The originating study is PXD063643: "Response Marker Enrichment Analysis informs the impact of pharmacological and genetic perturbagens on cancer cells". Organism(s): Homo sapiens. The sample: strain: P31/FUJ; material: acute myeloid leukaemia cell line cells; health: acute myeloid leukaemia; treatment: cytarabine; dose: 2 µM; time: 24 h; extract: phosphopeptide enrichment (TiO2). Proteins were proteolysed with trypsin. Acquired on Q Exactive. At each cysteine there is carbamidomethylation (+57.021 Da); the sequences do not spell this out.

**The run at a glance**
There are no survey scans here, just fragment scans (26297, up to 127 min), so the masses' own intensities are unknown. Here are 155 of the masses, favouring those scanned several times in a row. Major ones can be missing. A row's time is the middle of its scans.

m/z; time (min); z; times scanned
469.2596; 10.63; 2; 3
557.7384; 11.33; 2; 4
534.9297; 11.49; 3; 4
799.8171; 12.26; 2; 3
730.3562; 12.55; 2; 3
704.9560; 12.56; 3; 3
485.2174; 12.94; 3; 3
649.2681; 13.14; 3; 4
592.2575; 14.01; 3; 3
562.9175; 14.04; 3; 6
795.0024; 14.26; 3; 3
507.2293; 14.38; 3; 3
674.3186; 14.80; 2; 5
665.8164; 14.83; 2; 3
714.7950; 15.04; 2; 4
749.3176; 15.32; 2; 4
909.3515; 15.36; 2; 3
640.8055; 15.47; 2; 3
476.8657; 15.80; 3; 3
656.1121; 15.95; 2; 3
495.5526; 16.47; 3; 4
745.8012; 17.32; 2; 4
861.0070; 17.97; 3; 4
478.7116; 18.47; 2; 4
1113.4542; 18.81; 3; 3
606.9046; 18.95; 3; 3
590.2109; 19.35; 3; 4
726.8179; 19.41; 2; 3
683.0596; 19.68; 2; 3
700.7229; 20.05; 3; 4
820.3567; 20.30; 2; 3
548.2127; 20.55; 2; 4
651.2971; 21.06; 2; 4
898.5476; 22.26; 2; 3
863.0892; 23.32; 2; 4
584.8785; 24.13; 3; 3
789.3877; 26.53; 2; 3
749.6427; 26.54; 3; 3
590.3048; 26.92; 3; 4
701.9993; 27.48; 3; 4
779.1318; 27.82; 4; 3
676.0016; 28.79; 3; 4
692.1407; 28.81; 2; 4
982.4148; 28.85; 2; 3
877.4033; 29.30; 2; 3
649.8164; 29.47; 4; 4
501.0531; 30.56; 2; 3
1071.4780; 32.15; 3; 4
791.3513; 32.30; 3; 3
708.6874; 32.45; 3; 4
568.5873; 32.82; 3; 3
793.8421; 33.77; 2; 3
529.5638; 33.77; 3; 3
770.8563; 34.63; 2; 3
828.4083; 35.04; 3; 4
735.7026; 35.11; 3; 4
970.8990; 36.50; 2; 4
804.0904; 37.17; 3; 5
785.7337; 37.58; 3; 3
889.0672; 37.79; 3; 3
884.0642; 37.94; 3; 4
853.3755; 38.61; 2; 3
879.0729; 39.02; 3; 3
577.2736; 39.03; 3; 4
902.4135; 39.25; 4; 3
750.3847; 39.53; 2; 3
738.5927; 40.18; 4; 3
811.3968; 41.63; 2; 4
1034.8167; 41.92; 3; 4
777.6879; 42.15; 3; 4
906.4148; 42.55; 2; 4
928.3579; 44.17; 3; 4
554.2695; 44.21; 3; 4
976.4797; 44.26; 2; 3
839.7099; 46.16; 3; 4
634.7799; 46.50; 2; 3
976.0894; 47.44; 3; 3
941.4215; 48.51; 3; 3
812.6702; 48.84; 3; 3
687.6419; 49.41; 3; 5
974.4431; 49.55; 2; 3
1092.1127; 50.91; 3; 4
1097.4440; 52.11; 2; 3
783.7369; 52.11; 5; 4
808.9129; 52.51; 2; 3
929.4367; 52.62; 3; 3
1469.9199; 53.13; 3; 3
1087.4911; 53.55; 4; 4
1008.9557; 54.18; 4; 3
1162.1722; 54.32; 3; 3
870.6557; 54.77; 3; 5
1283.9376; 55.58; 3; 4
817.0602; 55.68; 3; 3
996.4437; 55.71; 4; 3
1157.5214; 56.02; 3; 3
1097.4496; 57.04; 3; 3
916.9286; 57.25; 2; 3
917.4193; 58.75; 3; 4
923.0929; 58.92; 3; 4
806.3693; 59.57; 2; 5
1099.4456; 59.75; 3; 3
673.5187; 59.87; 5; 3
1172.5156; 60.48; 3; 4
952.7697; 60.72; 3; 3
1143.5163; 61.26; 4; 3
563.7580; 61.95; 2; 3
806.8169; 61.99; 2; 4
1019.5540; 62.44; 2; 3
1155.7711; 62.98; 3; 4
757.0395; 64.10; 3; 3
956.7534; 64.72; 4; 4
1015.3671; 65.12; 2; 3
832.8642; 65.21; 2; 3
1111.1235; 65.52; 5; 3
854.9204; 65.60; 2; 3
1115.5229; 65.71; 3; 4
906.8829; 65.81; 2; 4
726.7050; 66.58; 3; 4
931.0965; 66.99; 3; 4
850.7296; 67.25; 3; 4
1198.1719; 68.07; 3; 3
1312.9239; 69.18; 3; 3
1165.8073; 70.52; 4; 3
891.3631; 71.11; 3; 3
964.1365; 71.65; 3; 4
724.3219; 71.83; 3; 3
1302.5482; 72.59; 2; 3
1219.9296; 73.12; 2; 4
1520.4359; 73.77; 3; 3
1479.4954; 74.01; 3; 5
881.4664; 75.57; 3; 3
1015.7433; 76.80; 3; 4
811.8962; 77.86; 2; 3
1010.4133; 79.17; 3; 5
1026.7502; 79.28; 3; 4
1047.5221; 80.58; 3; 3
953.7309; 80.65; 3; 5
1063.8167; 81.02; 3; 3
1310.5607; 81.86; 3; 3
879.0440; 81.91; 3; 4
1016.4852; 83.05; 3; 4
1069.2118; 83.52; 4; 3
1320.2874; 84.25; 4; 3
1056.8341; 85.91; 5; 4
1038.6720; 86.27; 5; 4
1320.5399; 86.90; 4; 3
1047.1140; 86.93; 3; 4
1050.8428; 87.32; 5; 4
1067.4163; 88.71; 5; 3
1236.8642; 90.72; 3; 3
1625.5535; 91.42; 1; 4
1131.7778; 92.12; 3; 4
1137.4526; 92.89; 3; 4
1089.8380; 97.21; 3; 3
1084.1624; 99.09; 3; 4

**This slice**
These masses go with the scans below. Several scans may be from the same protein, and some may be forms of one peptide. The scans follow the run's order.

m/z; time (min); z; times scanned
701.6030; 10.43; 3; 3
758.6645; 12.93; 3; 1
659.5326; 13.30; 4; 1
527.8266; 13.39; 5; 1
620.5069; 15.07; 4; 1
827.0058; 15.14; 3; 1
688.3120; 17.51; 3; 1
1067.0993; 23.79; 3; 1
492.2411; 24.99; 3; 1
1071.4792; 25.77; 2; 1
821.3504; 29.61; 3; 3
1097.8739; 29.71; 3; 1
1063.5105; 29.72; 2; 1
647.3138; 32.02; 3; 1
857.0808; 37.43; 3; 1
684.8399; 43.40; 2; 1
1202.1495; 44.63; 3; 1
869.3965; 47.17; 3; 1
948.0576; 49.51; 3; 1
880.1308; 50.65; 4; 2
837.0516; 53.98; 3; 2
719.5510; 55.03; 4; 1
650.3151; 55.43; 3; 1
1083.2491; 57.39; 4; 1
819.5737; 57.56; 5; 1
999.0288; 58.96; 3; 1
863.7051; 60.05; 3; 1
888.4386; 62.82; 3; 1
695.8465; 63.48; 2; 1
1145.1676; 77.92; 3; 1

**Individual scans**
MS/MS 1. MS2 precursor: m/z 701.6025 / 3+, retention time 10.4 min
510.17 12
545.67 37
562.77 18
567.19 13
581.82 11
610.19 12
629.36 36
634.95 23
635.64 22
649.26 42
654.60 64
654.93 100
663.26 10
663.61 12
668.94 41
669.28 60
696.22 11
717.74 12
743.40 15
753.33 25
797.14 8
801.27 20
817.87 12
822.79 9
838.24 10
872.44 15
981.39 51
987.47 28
Possible peptides:
- AS[Phospho]DDEHDEHDENGATGPVK (highly likely)
Assigned peaks: 629.36: y7 | 743.40: y8 | 872.44: y9 | 987.47: y10 | 562.77: y11 2+ | 753.33: y14 2+ | 817.87: y15 2+ | 567.19: b10-H3PO4 2+ | 668.94: parent-H3PO4 3+ | 669.28: parent-H3PO4 3+ iso1

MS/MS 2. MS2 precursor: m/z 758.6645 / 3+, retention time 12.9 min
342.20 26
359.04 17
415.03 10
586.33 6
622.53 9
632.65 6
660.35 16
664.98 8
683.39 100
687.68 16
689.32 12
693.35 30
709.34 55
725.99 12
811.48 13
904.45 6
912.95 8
Possible peptides:
- S[Phospho]PSDAGKS[Phospho]SGDEGKKPPSGIGR (less likely)
- S[Phospho]PSDAGKSS[Phospho]GDEGKKPPSGIGR (less likely)
- S[Phospho]PS[Phospho]DAGKSSGDEGKKPPSGIGR (less likely)
Assigned peaks (top candidate): 586.33: y6 | 683.39: y7 | 342.20: y7 2+ | 811.48: y8 | 912.95: y19-H3PO4 2+

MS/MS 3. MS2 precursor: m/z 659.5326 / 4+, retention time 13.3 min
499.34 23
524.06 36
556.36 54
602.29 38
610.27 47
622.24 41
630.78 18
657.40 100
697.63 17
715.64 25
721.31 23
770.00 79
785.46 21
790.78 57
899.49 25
Possible peptides:
- T[Phospho]KFASDDEHDEHDENGATGPVKR (less likely)
- TKFAS[Phospho]DDEHDEHDENGATGPVKR (less likely)
Assigned peaks (top candidate): 499.34: y4 | 556.36: y5 | 657.40: y6 | 785.46: y8 | 899.49: y9

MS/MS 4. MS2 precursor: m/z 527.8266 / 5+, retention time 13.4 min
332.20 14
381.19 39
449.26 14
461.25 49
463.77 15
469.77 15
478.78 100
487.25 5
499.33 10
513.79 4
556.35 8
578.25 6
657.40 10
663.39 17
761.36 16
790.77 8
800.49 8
Possible peptides:
- T[Phospho]KFASDDEHDEHDENGATGPVKR (less likely)
- TKFAS[Phospho]DDEHDEHDENGATGPVKR (less likely)
Assigned peaks (top candidate): 499.33: y4 | 556.35: y5 | 657.40: y6

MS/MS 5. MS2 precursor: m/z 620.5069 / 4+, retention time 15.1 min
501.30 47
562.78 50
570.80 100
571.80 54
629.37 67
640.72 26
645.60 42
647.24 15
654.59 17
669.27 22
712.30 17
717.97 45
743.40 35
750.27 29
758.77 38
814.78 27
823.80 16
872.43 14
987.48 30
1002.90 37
Possible peptides:
- T[Phospho]KFASDDEHDEHDENGATGPVK (about even)
- TKFAS[Phospho]DDEHDEHDENGATGPVK (less likely)
Assigned peaks (top candidate): 501.30: y5 | 629.37: y7 | 743.40: y8 | 872.43: y9 | 987.48: y10 | 1002.90: y19-H2O 2+

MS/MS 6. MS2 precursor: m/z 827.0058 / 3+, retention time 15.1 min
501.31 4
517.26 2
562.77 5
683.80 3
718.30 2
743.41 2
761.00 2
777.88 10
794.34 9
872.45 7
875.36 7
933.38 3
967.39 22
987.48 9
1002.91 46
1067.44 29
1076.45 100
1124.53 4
Relative to scan 1, this peptide measures about 376.21 Da heavier. Recurring here: scan 1's y8, y9, y10 and y11 2+.
Possible peptides:
- TKFAS[Phospho]DDEHDEHDENGATGPVK (highly likely)
Assigned peaks: 501.31: y5 | 743.41: y8 | 872.45: y9 | 987.48: y10 | 1124.53: y11 | 562.77: y11 2+ | 875.36: y16 2+ | 967.39: y18-H3PO4 2+ | 1002.91: y19-H3PO4 2+ | 1076.45: y20-H3PO4 2+ | 794.34: parent-H3PO4 3+

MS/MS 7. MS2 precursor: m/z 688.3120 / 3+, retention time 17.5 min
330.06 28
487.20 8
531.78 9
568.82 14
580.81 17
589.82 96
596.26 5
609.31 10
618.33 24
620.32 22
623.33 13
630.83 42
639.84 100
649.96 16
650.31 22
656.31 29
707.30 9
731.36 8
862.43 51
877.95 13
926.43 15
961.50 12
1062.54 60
Possible peptides:
- IGSGRS[Phospho]S[Phospho]PVTVNQTDKEK (about even)
- IGS[Phospho]GRSS[Phospho]PVTVNQTDKEK (about even)
- IGS[Phospho]GRS[Phospho]SPVTVNQTDKEK (less likely)
Assigned peaks (top candidate): 620.32: y5 | 862.43: y7 | 961.50: y8 | 1062.54: y9 | 531.78: y9 2+ | 731.36: y6-NH3 | 926.43: y17-H3PO4 2+ | 707.30: b7-H3PO4

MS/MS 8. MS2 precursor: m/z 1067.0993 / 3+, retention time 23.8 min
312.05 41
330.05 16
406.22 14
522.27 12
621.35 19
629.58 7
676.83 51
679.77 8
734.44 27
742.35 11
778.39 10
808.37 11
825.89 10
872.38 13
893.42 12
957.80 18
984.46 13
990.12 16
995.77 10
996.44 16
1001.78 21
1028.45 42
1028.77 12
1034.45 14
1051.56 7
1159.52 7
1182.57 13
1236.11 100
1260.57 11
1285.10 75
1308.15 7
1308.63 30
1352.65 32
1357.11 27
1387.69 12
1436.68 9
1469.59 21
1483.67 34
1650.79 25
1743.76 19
Possible peptides:
- KQQHVISTEEGDMMETNS[Phospho]T[Phospho]DDEKSTAK (about even)
- KQQHVISTEEGDMMET[Phospho]NST[Phospho]DDEKSTAK (less likely)
- KQQHVISTEEGDMMET[Phospho]NS[Phospho]TDDEKSTAK (less likely)
Assigned peaks (top candidate): 778.39: y7 | 893.42: y8 | 522.27: b4 | 621.35: b5 | 734.44: b6 | 1051.56: b9 | 1352.65: b12 | 676.83: b12 2+ | 1483.67: b13 | 742.35: b13 2+ | 1743.76: b15 | 872.38: b15 2+ | 679.77: y12-H3PO4 2+ | 1034.45: parent-H3PO4 3+

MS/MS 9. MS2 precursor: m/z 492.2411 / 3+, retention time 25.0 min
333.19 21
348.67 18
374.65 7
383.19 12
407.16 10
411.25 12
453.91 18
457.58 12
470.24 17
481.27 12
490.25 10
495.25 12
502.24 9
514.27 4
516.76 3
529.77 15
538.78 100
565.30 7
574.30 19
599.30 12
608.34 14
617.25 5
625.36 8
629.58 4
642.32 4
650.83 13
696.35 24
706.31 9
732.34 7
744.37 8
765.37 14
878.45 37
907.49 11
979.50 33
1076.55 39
Possible peptides:
- KTAPTLS[Phospho]PEHWK (almost certain)
Assigned peaks: 333.19: y2 | 470.24: y3 | 599.30: y4 | 696.35: y5 | 348.67: y5 2+ | 765.37: y6-H3PO4 | 383.19: y6-H3PO4 2+ | 878.45: y7-H3PO4 | 979.50: y8-H3PO4 | 490.25: y8-H3PO4 2+ | 1076.55: y9-H3PO4 | 538.78: y9-H3PO4 2+ | 574.30: y10-H3PO4 2+ | 481.27: b5-H2O | 907.49: b9-H3PO4

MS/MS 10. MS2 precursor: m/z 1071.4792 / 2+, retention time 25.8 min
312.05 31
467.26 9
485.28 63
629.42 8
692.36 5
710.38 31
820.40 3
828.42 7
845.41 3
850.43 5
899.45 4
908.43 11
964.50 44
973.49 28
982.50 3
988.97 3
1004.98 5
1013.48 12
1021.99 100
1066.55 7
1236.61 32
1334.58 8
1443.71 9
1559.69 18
Possible peptides:
- LDTGPQSLSGKS[Phospho]T[Phospho]PQPPSGK (less likely)
- LDTGPQS[Phospho]LSGKST[Phospho]PQPPSGK (less likely)
- LDT[Phospho]GPQSLSGKST[Phospho]PQPPSGK (less likely)
- LDTGPQSLS[Phospho]GKST[Phospho]PQPPSGK (less likely)
Assigned peaks (top candidate): 485.28: y5 | 710.38: y7 | 899.45: b9 | 467.26: y5-H2O | 692.36: y7-H2O | 908.43: y18-H3PO4 2+ | 1066.55: b11-H2O | 1334.58: b13-H3PO4 | 1559.69: b15-H3PO4

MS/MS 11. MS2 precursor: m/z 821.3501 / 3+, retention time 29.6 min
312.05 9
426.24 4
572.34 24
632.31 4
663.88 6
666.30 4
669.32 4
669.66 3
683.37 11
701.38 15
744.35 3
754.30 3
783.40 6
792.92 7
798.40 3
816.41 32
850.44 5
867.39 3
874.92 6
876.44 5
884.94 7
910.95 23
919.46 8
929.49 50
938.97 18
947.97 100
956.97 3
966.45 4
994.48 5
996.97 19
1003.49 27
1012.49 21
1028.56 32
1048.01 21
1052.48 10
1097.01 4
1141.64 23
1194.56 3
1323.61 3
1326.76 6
Possible peptides:
- GNAEGS[Phospho]S[Phospho]DEEGKLVIDEPAKEK (almost certain)
Assigned peaks: 572.34: y5 | 701.38: y6 | 816.41: y7 | 929.49: y8 | 1028.56: y9 | 1141.64: y10 | 1326.76: y12 | 663.88: y12 2+ | 792.92: y14 2+ | 850.44: y15 2+ | 683.37: y6-H2O | 798.40: y7-H2O | 884.94: y16-H3PO4 2+ | 996.97: y18-H3PO4 2+ | 426.24: int. EPAK

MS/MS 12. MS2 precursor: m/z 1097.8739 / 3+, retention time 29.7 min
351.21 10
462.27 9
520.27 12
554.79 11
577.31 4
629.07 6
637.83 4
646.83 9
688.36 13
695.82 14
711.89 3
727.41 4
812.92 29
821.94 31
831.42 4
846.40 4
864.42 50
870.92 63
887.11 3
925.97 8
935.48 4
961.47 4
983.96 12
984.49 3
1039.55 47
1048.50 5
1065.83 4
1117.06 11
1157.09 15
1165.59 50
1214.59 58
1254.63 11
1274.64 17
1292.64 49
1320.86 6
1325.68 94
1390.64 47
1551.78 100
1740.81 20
Possible peptides:
- KYGGSVGSQPPPVAPEPGPVPSS[Phospho]PSQEPPTKR (highly likely)
- KYGGSVGSQPPPVAPEPGPVPS[Phospho]SPSQEPPTKR (less likely)
Assigned peaks (top candidate): 727.41: y6 | 1039.55: y9 | 520.27: y9 2+ | 1390.64: y12 | 695.82: y12 2+ | 1740.81: y16 | 870.92: y16 2+ | 983.96: y18 2+ | 1214.59: y23 2+ | 864.42: b9 | 961.47: b10 | 1254.63: b13 | 1325.68: b14 | 1551.78: b16 | 554.79: y10-H3PO4 2+ | 1292.64: y12-H3PO4 | 646.83: y12-H3PO4 2+ | 821.94: y16-H3PO4 2+ | 1117.06: y22-H3PO4 2+ | 1165.59: y23-H3PO4 2+ | 846.40: b9-H2O | 462.27: int. PPPVA

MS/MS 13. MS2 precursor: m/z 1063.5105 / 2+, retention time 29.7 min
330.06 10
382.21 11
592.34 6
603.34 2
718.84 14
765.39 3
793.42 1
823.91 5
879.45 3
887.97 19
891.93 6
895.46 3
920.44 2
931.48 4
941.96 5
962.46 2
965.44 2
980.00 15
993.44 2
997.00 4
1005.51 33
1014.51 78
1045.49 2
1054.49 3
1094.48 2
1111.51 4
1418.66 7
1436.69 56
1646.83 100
Possible peptides:
- S[Phospho]PSKPLPEVTDEYKNDVK (almost certain)
Assigned peaks: 603.34: y5 | 895.46: y7 | 1111.51: y9 | 1436.69: y12 | 718.84: y12 2+ | 1646.83: y14 | 823.91: y14 2+ | 887.97: y15 2+ | 931.48: y16 2+ | 980.00: y17 2+ | 993.44: y8-NH3 | 1418.66: y12-H2O | 879.45: y15-NH3 2+ | 382.21: b4-H3PO4 | 592.34: b6-H3PO4 | 891.93: b16-H3PO4 2+ | 1014.51: parent-H3PO4 2+ | 1054.49: parent-H2O 2+

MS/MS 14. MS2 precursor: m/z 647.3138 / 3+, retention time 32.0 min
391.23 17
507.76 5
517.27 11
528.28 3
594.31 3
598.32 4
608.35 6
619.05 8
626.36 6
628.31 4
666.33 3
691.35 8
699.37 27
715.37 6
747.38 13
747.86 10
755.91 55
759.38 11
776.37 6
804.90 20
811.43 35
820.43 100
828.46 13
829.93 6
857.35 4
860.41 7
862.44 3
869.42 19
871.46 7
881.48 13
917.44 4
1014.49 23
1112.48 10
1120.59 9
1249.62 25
Possible peptides:
- TTEINRLPSANQGS[Phospho]PFK (almost certain)
Assigned peaks: 391.23: y3 | 857.35: y7 | 1112.48: y10 | 804.90: y14 2+ | 869.42: y15 2+ | 715.37: b6 | 828.46: b7 | 517.27: y5-H3PO4 | 759.38: y7-H3PO4 | 917.44: y9-H3PO4 | 507.76: y10-H3PO4 2+ | 699.37: y13-H3PO4 2+ | 755.91: y14-H3PO4 2+ | 820.43: y15-H3PO4 2+ | 860.41: y15-H2O 2+ | 811.43: b7-NH3

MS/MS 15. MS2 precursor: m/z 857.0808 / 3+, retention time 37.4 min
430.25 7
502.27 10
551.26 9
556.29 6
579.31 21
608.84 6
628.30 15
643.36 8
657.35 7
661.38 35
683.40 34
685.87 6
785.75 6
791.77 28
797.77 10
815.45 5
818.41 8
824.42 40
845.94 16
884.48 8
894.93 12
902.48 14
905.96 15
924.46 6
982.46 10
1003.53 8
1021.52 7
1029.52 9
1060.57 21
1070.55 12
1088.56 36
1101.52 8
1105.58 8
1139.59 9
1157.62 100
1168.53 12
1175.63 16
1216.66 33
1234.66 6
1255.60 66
Possible peptides:
- RPAPAVS[Phospho]PGSWKPGPPGS[Phospho]PRPWK (highly likely)
Assigned peaks: 683.40: y5 | 1101.52: y9 | 551.26: y9 2+ | 1255.60: y11 | 628.30: y11 2+ | 502.27: y9-H3PO4 2+ | 1060.57: y10-H3PO4 | 1157.62: y11-H3PO4 | 579.31: y11-H3PO4 2+ | 643.36: y12-H3PO4 2+ | 661.38: b7-H3PO4 | 815.45: b9-H3PO4 | 902.48: b10-H3PO4 | 982.46: b10-H2O | 1088.56: b11-H3PO4 | 1168.53: b11-H2O | 1216.66: b12-H3PO4 | 608.84: b12-H3PO4 2+ | 657.35: b13-H3PO4 2+ | 685.87: b14-H3PO4 2+ | 894.93: b18-H3PO4 2+ | 1021.52: b20-H3PO4 2+ | 824.42: parent-H3PO4 3+ | 556.29: int. PGSWK

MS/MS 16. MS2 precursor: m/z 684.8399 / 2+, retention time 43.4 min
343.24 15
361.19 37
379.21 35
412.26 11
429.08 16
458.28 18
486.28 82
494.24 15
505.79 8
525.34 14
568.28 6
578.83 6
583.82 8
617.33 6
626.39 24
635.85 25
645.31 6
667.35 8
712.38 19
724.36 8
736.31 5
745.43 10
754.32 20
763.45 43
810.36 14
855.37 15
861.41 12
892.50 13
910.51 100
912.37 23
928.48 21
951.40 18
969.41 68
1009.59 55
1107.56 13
Possible peptides:
- NFVFHTLS[Phospho]PVK (highly likely)
- NFVFHT[Phospho]LSPVK (less likely)
Assigned peaks (top candidate): 724.36: y6 | 861.41: y7 | 1107.56: y9 | 361.19: b3 | 645.31: b5 | 525.34: y5-H3PO4 | 626.39: y6-H3PO4 | 763.45: y7-H3PO4 | 910.51: y8-H3PO4 | 1009.59: y9-H3PO4 | 578.83: y10-H3PO4 2+ | 635.85: parent-H3PO4 2+

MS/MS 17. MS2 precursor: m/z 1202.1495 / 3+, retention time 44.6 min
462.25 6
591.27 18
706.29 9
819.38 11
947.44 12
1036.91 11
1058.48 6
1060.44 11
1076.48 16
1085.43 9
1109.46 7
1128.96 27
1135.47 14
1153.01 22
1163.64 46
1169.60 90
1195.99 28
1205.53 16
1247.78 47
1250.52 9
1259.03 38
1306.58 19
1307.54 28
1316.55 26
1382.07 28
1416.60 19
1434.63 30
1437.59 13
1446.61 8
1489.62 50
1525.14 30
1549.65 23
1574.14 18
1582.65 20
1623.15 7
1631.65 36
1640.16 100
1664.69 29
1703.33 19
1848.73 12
Possible peptides:
- NIDDASQMDLFHRDS[Phospho]DDDQTEEQLDESEAR (almost certain)
Assigned peaks: 591.27: y5 | 706.29: y6 | 819.38: y7 | 947.44: y8 | 1076.48: y9 | 1205.53: y10 | 1306.58: y11 | 1434.63: y12 | 1549.65: y13 | 1664.69: y14 | 1574.14: y26 2+ | 1631.65: y27 2+ | 1250.52: b11 | 1058.48: y9-H2O | 1416.60: y12-H2O | 1848.73: y16-H3PO4 | 1060.44: y18-H3PO4 2+ | 1128.96: y19-H3PO4 2+ | 1259.03: y21-H3PO4 2+ | 1316.55: y22-H3PO4 2+ | 1382.07: y23-H3PO4 2+ | 1489.62: y25-H3PO4 2+ | 1525.14: y26-H3PO4 2+ | 1582.65: y27-H3PO4 2+ | 1623.15: y27-NH3 2+ | 1640.16: y28-H3PO4 2+ | 1036.91: b18-H3PO4 2+

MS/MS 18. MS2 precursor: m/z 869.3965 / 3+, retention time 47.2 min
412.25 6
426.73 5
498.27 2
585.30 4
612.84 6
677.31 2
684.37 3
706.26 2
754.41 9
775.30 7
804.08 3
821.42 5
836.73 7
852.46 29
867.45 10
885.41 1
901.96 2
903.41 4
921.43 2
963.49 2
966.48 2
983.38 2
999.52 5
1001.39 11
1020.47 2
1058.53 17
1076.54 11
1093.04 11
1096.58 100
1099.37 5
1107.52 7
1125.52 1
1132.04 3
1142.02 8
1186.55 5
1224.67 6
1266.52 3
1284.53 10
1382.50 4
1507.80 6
Possible peptides:
- KPS[Phospho]PSES[Phospho]PEPWKPFPAVSPEPR (almost certain)
Assigned peaks: 498.27: y4 | 585.30: y5 | 684.37: y6 | 852.46: y8 | 426.73: y8 2+ | 999.52: y9 | 1096.58: y10 | 1224.67: y11 | 612.84: y11 2+ | 1507.80: y13 | 754.41: y13 2+ | 867.45: y15 2+ | 1107.52: y19 2+ | 1099.37: b9 | 1382.50: b11 | 901.96: y16-H3PO4 2+ | 966.48: y17-H3PO4 2+ | 1058.53: y19-H3PO4 2+ | 1142.02: y20-H3PO4 2+ | 775.30: b7-H3PO4 | 1001.39: b9-H3PO4 | 1284.53: b11-H3PO4 | 836.73: parent-H3PO4 3+

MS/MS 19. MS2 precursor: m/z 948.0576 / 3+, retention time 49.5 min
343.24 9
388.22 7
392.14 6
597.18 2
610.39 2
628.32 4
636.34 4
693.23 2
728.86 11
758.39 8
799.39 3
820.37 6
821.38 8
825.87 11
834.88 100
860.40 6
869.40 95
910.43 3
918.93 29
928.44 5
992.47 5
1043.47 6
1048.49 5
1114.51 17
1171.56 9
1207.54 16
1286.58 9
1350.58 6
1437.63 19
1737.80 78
Possible peptides:
- TNDGEDEFVPS[Phospho]DGLDKDEYTFSPGK (almost certain)
Assigned peaks: 388.22: y4 | 636.34: y6 | 799.39: y7 | 928.44: y8 | 1043.47: y9 | 1171.56: y10 | 1286.58: y11 | 728.86: y13 2+ | 910.43: y8-H2O | 1737.80: y16-H3PO4 | 869.40: y16-H3PO4 2+ | 918.93: y17-H3PO4 2+ | 992.47: y18-H3PO4 2+ | 1114.51: y20-H3PO4 2+ | 1207.54: y22-H3PO4 2+ | 392.14: int. DEF

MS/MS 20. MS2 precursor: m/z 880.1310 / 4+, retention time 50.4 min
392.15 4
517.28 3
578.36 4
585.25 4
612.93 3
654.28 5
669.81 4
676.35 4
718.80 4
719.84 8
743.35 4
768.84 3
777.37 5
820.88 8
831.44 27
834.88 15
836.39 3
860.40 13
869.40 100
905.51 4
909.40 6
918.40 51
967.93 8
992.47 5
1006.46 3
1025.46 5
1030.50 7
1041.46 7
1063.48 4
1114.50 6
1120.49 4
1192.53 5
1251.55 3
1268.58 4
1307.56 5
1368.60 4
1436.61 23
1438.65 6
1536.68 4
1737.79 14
Possible peptides:
- VKAS[Phospho]PITNDGEDEFVPSDGLDKDEYTFS[Phospho]PGK (highly likely)
Assigned peaks: 1251.55: y10 | 1536.68: y13 | 768.84: y13 2+ | 918.40: y16 2+ | 967.93: y17 2+ | 1041.46: y18 2+ | 676.35: b6 | 1006.46: b9 | 1063.48: b10 | 1192.53: b11 | 1307.56: b12 | 654.28: b12 2+ | 1436.61: b13 | 718.80: b13 2+ | 517.28: y5-H3PO4 | 1025.46: y9-H3PO4 | 1268.58: y11-H3PO4 | 719.84: y13-H3PO4 2+ | 777.37: y14-H3PO4 2+ | 820.88: y15-H3PO4 2+ | 1737.79: y16-H3PO4 | 869.40: y16-H3PO4 2+ | 909.40: y16-H2O 2+ | 992.47: y18-H3PO4 2+ | 1114.50: y20-H3PO4 2+ | 578.36: b6-H3PO4 | 669.81: b13-H3PO4 2+ | 743.35: b14-H3PO4 2+ | 392.15: int. DEF | 585.25: int. PSDGLD

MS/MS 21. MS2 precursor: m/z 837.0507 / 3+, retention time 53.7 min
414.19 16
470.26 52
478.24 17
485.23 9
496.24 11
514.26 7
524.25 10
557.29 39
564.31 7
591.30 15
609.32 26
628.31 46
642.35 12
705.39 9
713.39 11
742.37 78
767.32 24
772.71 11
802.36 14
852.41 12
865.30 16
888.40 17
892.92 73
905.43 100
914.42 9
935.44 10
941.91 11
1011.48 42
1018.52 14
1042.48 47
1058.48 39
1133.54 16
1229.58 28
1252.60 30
Possible peptides:
- LSEPSLPIEDS[Phospho]QDLYNASPEPK (highly likely)
Assigned peaks: 470.26: y4 | 557.29: y5 | 742.37: y7 | 905.43: y8 | 1018.52: y9 | 1133.54: y10 | 941.91: y16 2+ | 888.40: y8-NH3 | 892.92: y16-H3PO4 2+ | 496.24: b5-H2O | 609.32: b6-H2O

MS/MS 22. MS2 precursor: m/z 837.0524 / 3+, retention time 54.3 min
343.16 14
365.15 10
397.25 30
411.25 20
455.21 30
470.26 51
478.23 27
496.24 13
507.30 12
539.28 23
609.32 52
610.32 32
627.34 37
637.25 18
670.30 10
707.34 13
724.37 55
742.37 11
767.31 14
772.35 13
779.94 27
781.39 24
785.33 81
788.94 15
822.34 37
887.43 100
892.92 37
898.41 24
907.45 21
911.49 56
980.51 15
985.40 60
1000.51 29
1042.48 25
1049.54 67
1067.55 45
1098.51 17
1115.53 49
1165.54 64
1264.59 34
Possible peptides:
- LSEPSLPIEDSQDLYNAS[Phospho]PEPK (highly likely)
Assigned peaks: 470.26: y4 | 637.25: y5 | 822.34: y7 | 985.40: y8 | 1098.51: y9 | 627.34: b6 | 539.28: y5-H3PO4 | 610.32: y6-H3PO4 | 724.37: y7-H3PO4 | 887.43: y8-H3PO4 | 1000.51: y9-H3PO4 | 1115.53: y10-H3PO4 | 892.92: y16-H3PO4 2+ | 496.24: b5-H2O | 609.32: b6-H2O

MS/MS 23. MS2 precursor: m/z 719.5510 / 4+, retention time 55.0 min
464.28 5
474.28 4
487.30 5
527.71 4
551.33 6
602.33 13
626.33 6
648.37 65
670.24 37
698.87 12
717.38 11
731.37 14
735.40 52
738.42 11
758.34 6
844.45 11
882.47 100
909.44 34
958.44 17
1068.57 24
Possible peptides:
- S[Phospho]EDDSAKFDSNEEDSASVFSPSFGLK (less likely)
- SEDDS[Phospho]AKFDSNEEDSASVFSPSFGLK (less likely)
- SEDDSAKFDS[Phospho]NEEDSASVFSPSFGLK (less likely)
- SEDDSAKFDSNEEDS[Phospho]ASVFSPSFGLK (less likely)
Assigned peaks (top candidate): 464.28: y4 | 551.33: y5 | 648.37: y6 | 735.40: y7 | 882.47: y8 | 1068.57: y10 | 958.44: y18 2+ | 717.38: y7-H2O

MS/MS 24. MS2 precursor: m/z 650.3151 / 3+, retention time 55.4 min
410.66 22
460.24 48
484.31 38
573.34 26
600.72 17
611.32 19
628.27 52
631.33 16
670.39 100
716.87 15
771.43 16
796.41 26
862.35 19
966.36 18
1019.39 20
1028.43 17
Possible peptides:
- FRPFTFSQS[Phospho]TPIGLDR (about even)
- FRPFTFS[Phospho]QSTPIGLDR (less likely)
- FRPFTFSQST[Phospho]PIGLDR (less likely)
Assigned peaks (top candidate): 573.34: y5 | 670.39: y6 | 771.43: y7 | 796.41: b6 | 631.33: b5-H2O

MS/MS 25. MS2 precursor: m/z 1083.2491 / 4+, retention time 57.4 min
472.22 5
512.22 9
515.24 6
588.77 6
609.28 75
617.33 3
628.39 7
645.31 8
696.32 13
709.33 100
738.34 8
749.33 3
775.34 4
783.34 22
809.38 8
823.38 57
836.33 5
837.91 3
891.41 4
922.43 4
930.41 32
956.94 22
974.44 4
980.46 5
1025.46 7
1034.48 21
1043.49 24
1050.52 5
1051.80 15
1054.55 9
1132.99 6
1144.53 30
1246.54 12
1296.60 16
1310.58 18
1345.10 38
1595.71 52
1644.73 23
Possible peptides: no reliable match

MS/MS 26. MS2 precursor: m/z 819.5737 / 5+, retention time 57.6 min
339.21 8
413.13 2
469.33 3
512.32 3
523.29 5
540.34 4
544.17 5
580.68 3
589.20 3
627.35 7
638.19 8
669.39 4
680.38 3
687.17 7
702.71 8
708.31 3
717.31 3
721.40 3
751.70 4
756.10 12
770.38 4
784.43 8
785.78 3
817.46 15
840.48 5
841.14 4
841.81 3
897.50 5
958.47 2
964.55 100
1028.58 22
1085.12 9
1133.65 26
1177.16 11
Possible peptides:
- QADIIKDLAKTNELDFWY[Phospho]PGAT[Phospho]HHVAANM[Oxidation]MVDFR (less likely)
- QADIIKDLAKT[Phospho]NELDFWYPGAT[Phospho]HHVAANM[Oxidation]MVDFR (less likely)
- QADIIKDLAKT[Phospho]NELDFWY[Phospho]PGATHHVAANM[Oxidation]MVDFR (less likely)
- QADIIKDLAKT[Phospho]NELDFWY[Phospho]PGATHHVAANMM[Oxidation]VDFR (less likely)
Assigned peaks (top candidate): 669.39: b6 | 784.43: b7 | 897.50: b8 | 523.29: b5-H2O

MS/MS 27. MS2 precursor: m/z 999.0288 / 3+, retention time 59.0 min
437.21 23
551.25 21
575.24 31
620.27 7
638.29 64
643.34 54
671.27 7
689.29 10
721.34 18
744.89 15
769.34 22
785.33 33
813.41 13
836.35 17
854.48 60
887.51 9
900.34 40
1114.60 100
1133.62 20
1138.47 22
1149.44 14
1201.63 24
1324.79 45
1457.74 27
Possible peptides: unidentified

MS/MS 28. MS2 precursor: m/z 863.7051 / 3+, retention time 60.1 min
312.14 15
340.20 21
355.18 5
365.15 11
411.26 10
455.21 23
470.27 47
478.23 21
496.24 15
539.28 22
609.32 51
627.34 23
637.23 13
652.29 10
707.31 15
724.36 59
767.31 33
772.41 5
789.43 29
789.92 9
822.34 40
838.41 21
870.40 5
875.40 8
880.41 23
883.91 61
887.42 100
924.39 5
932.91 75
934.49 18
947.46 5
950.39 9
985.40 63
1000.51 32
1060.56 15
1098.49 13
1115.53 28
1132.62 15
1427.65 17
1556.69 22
Relative to scan 22, this peptide measures about 79.96 Da heavier. The peaks in common include that scan's b6, y4, y7, y8 and y9.
Possible peptides:
- LSEPSLPIEDS[Phospho]QDLYNAS[Phospho]PEPK (highly likely)
Assigned peaks: 470.27: y4 | 822.34: y7 | 985.40: y8 | 1098.49: y9 | 627.34: b6 | 539.28: y5-H3PO4 | 724.36: y7-H3PO4 | 887.42: y8-H3PO4 | 1000.51: y9-H3PO4 | 1115.53: y10-H3PO4 | 932.91: y16-H3PO4 2+ | 496.24: b5-H2O | 609.32: b6-H2O

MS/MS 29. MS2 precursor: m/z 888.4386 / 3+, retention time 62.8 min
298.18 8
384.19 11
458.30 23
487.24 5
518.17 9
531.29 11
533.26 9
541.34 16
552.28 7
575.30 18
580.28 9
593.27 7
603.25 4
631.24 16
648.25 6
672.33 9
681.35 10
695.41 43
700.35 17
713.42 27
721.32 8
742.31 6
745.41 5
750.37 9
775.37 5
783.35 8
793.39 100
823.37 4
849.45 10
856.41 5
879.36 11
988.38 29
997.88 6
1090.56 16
Possible peptides:
- IEIPVTPTGQSVPSS[Phospho]PSIPGT[Phospho]PTLK (about even)
- IEIPVTPTGQSVPS[Phospho]SPSIPGT[Phospho]PTLK (less likely)
Assigned peaks (top candidate): 458.30: y4 | 793.39: y7 | 1090.56: y10 | 721.32: y13 2+ | 541.34: y5-H3PO4 | 695.41: y7-H3PO4 | 775.37: y7-H2O | 580.28: y11-H3PO4 2+ | 672.33: y13-H3PO4 2+ | 298.18: int. PVT

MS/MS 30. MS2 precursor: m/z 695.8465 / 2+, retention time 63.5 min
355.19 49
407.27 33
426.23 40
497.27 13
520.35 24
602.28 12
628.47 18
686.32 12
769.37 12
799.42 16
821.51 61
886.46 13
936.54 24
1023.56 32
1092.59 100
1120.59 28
Possible peptides:
- SLS[Phospho]SDSTLLLFK (more likely than not)
- S[Phospho]LSSDSTLLLFK (less likely)
Assigned peaks (top candidate): 520.35: y4 | 821.51: y7 | 936.54: y8 | 1023.56: y9 | 1092.59: y10-H3PO4 | 886.46: b9-H3PO4

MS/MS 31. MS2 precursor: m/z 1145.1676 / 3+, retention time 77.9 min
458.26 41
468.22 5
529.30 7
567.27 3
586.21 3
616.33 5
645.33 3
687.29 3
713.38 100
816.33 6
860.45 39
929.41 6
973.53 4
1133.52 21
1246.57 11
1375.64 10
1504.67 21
Possible peptides:
- IGFPETTEEELEEIASENS[Phospho]DCIFPSAPDVK (about even)
- IGFPETTEEELEEIAS[Phospho]ENSDCIFPSAPDVK (less likely)
Assigned peaks (top candidate): 458.26: y4 | 529.30: y5 | 616.33: y6 | 713.38: y7 | 860.45: y8 | 973.53: y9 | 645.33: b6 | 1133.52: b10 | 1246.57: b11 | 1375.64: b12 | 1504.67: b13 | 687.29: int. PETTEE

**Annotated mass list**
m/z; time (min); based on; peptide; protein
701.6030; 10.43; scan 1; AS[Phospho]DDEHDEHDENGATGPVK; SSB
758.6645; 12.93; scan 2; S[Phospho]PSDAGKS[Phospho]SGDEGKKPPSGIGR (only a guess); NAV3, if the peptide is right
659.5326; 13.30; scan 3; T[Phospho]KFASDDEHDEHDENGATGPVKR (only a guess); SSB, if the peptide is right
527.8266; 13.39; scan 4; T[Phospho]KFASDDEHDEHDENGATGPVKR (only a guess); SSB, if the peptide is right
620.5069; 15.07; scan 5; T[Phospho]KFASDDEHDEHDENGATGPVK (only a guess); SSB, if the peptide is right
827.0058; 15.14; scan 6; TKFAS[Phospho]DDEHDEHDENGATGPVK; SSB
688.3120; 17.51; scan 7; IGSGRS[Phospho]S[Phospho]PVTVNQTDKEK (site uncertain); NAV3
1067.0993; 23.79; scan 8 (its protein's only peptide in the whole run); KQQHVISTEEGDMMETNS[Phospho]T[Phospho]DDEKSTAK (site uncertain); SAP130 (rests on one peptide)
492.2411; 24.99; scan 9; KTAPTLS[Phospho]PEHWK; CHAMP1
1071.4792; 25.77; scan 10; LDTGPQSLSGKS[Phospho]T[Phospho]PQPPSGK (only a guess); GTF2F1, if the peptide is right
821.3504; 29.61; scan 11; GNAEGS[Phospho]S[Phospho]DEEGKLVIDEPAKEK; HDGF
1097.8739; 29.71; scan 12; KYGGSVGSQPPPVAPEPGPVPSS[Phospho]PSQEPPTKR (site uncertain); UBXN1
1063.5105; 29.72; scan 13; S[Phospho]PSKPLPEVTDEYKNDVK; SSB
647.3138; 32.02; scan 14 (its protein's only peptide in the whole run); TTEINRLPSANQGS[Phospho]PFK; ESCO2 (rests on one peptide)
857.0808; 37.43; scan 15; RPAPAVS[Phospho]PGSWKPGPPGS[Phospho]PRPWK; CHAMP1
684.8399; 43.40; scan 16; NFVFHTLS[Phospho]PVK (site uncertain); CLSPN
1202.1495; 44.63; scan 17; NIDDASQMDLFHRDS[Phospho]DDDQTEEQLDESEAR; CLSPN
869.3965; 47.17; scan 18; KPS[Phospho]PSES[Phospho]PEPWKPFPAVSPEPR; CHAMP1
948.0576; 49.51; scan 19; TNDGEDEFVPS[Phospho]DGLDKDEYTFSPGK; TOP2B
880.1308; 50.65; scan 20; VKAS[Phospho]PITNDGEDEFVPSDGLDKDEYTFS[Phospho]PGK; TOP2B
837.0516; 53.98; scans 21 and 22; LSEPSLPIEDSQDLYNAS[Phospho]PEPK; CLSPN
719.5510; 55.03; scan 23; S[Phospho]EDDSAKFDSNEEDSASVFSPSFGLK (site uncertain); TOP2B
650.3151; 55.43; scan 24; FRPFTFSQS[Phospho]TPIGLDR (site uncertain); SPATA13 (or a close relative)
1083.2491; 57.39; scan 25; unlabelled; -
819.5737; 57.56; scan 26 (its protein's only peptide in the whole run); QADIIKDLAKTNELDFWY[Phospho]PGAT[Phospho]HHVAANM[Oxidation]MVDFR (only a guess); CPA3, if the peptide is right (rests on one peptide)
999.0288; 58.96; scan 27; unlabelled; -
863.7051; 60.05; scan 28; LSEPSLPIEDS[Phospho]QDLYNAS[Phospho]PEPK; CLSPN
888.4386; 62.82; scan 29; IEIPVTPTGQSVPSS[Phospho]PSIPGT[Phospho]PTLK (site uncertain); PCIF1
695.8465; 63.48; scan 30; SLS[Phospho]SDSTLLLFK (site uncertain); CLSPN
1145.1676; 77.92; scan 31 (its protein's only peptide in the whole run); IGFPETTEEELEEIASENS[Phospho]DCIFPSAPDVK (site uncertain); STRAP (rests on one peptide)

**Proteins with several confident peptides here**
- Scans 1, 6 and 13: 3 peptides of Lupus La protein (SSB, P05455). These scans cover residues 92-109 and 362-383 of its 408 residues. Scans 3, 4 and 5 may belong here too.
- Scans 9, 15 and 18: 3 peptides of Chromosome alignment-maintaining phosphoprotein 1 (CHAMP1, Q96JM3). These scans cover residues 280-324 and 399-410 of its 812 residues.
- Scans 16, 17, 21, 22, 28 and 30: 4 peptides of Claspin (CLSPN, Q9HAW4). These scans cover residues 718-729, 829-850, 1142-1171 and 1282-1292 of its 1339 residues.
- Scans 19, 20 and 23: 3 peptides of DNA topoisomerase 2-beta (TOP2B, Q02880). These scans cover residues 1397-1427 and 1457-1482 of its 1626 residues.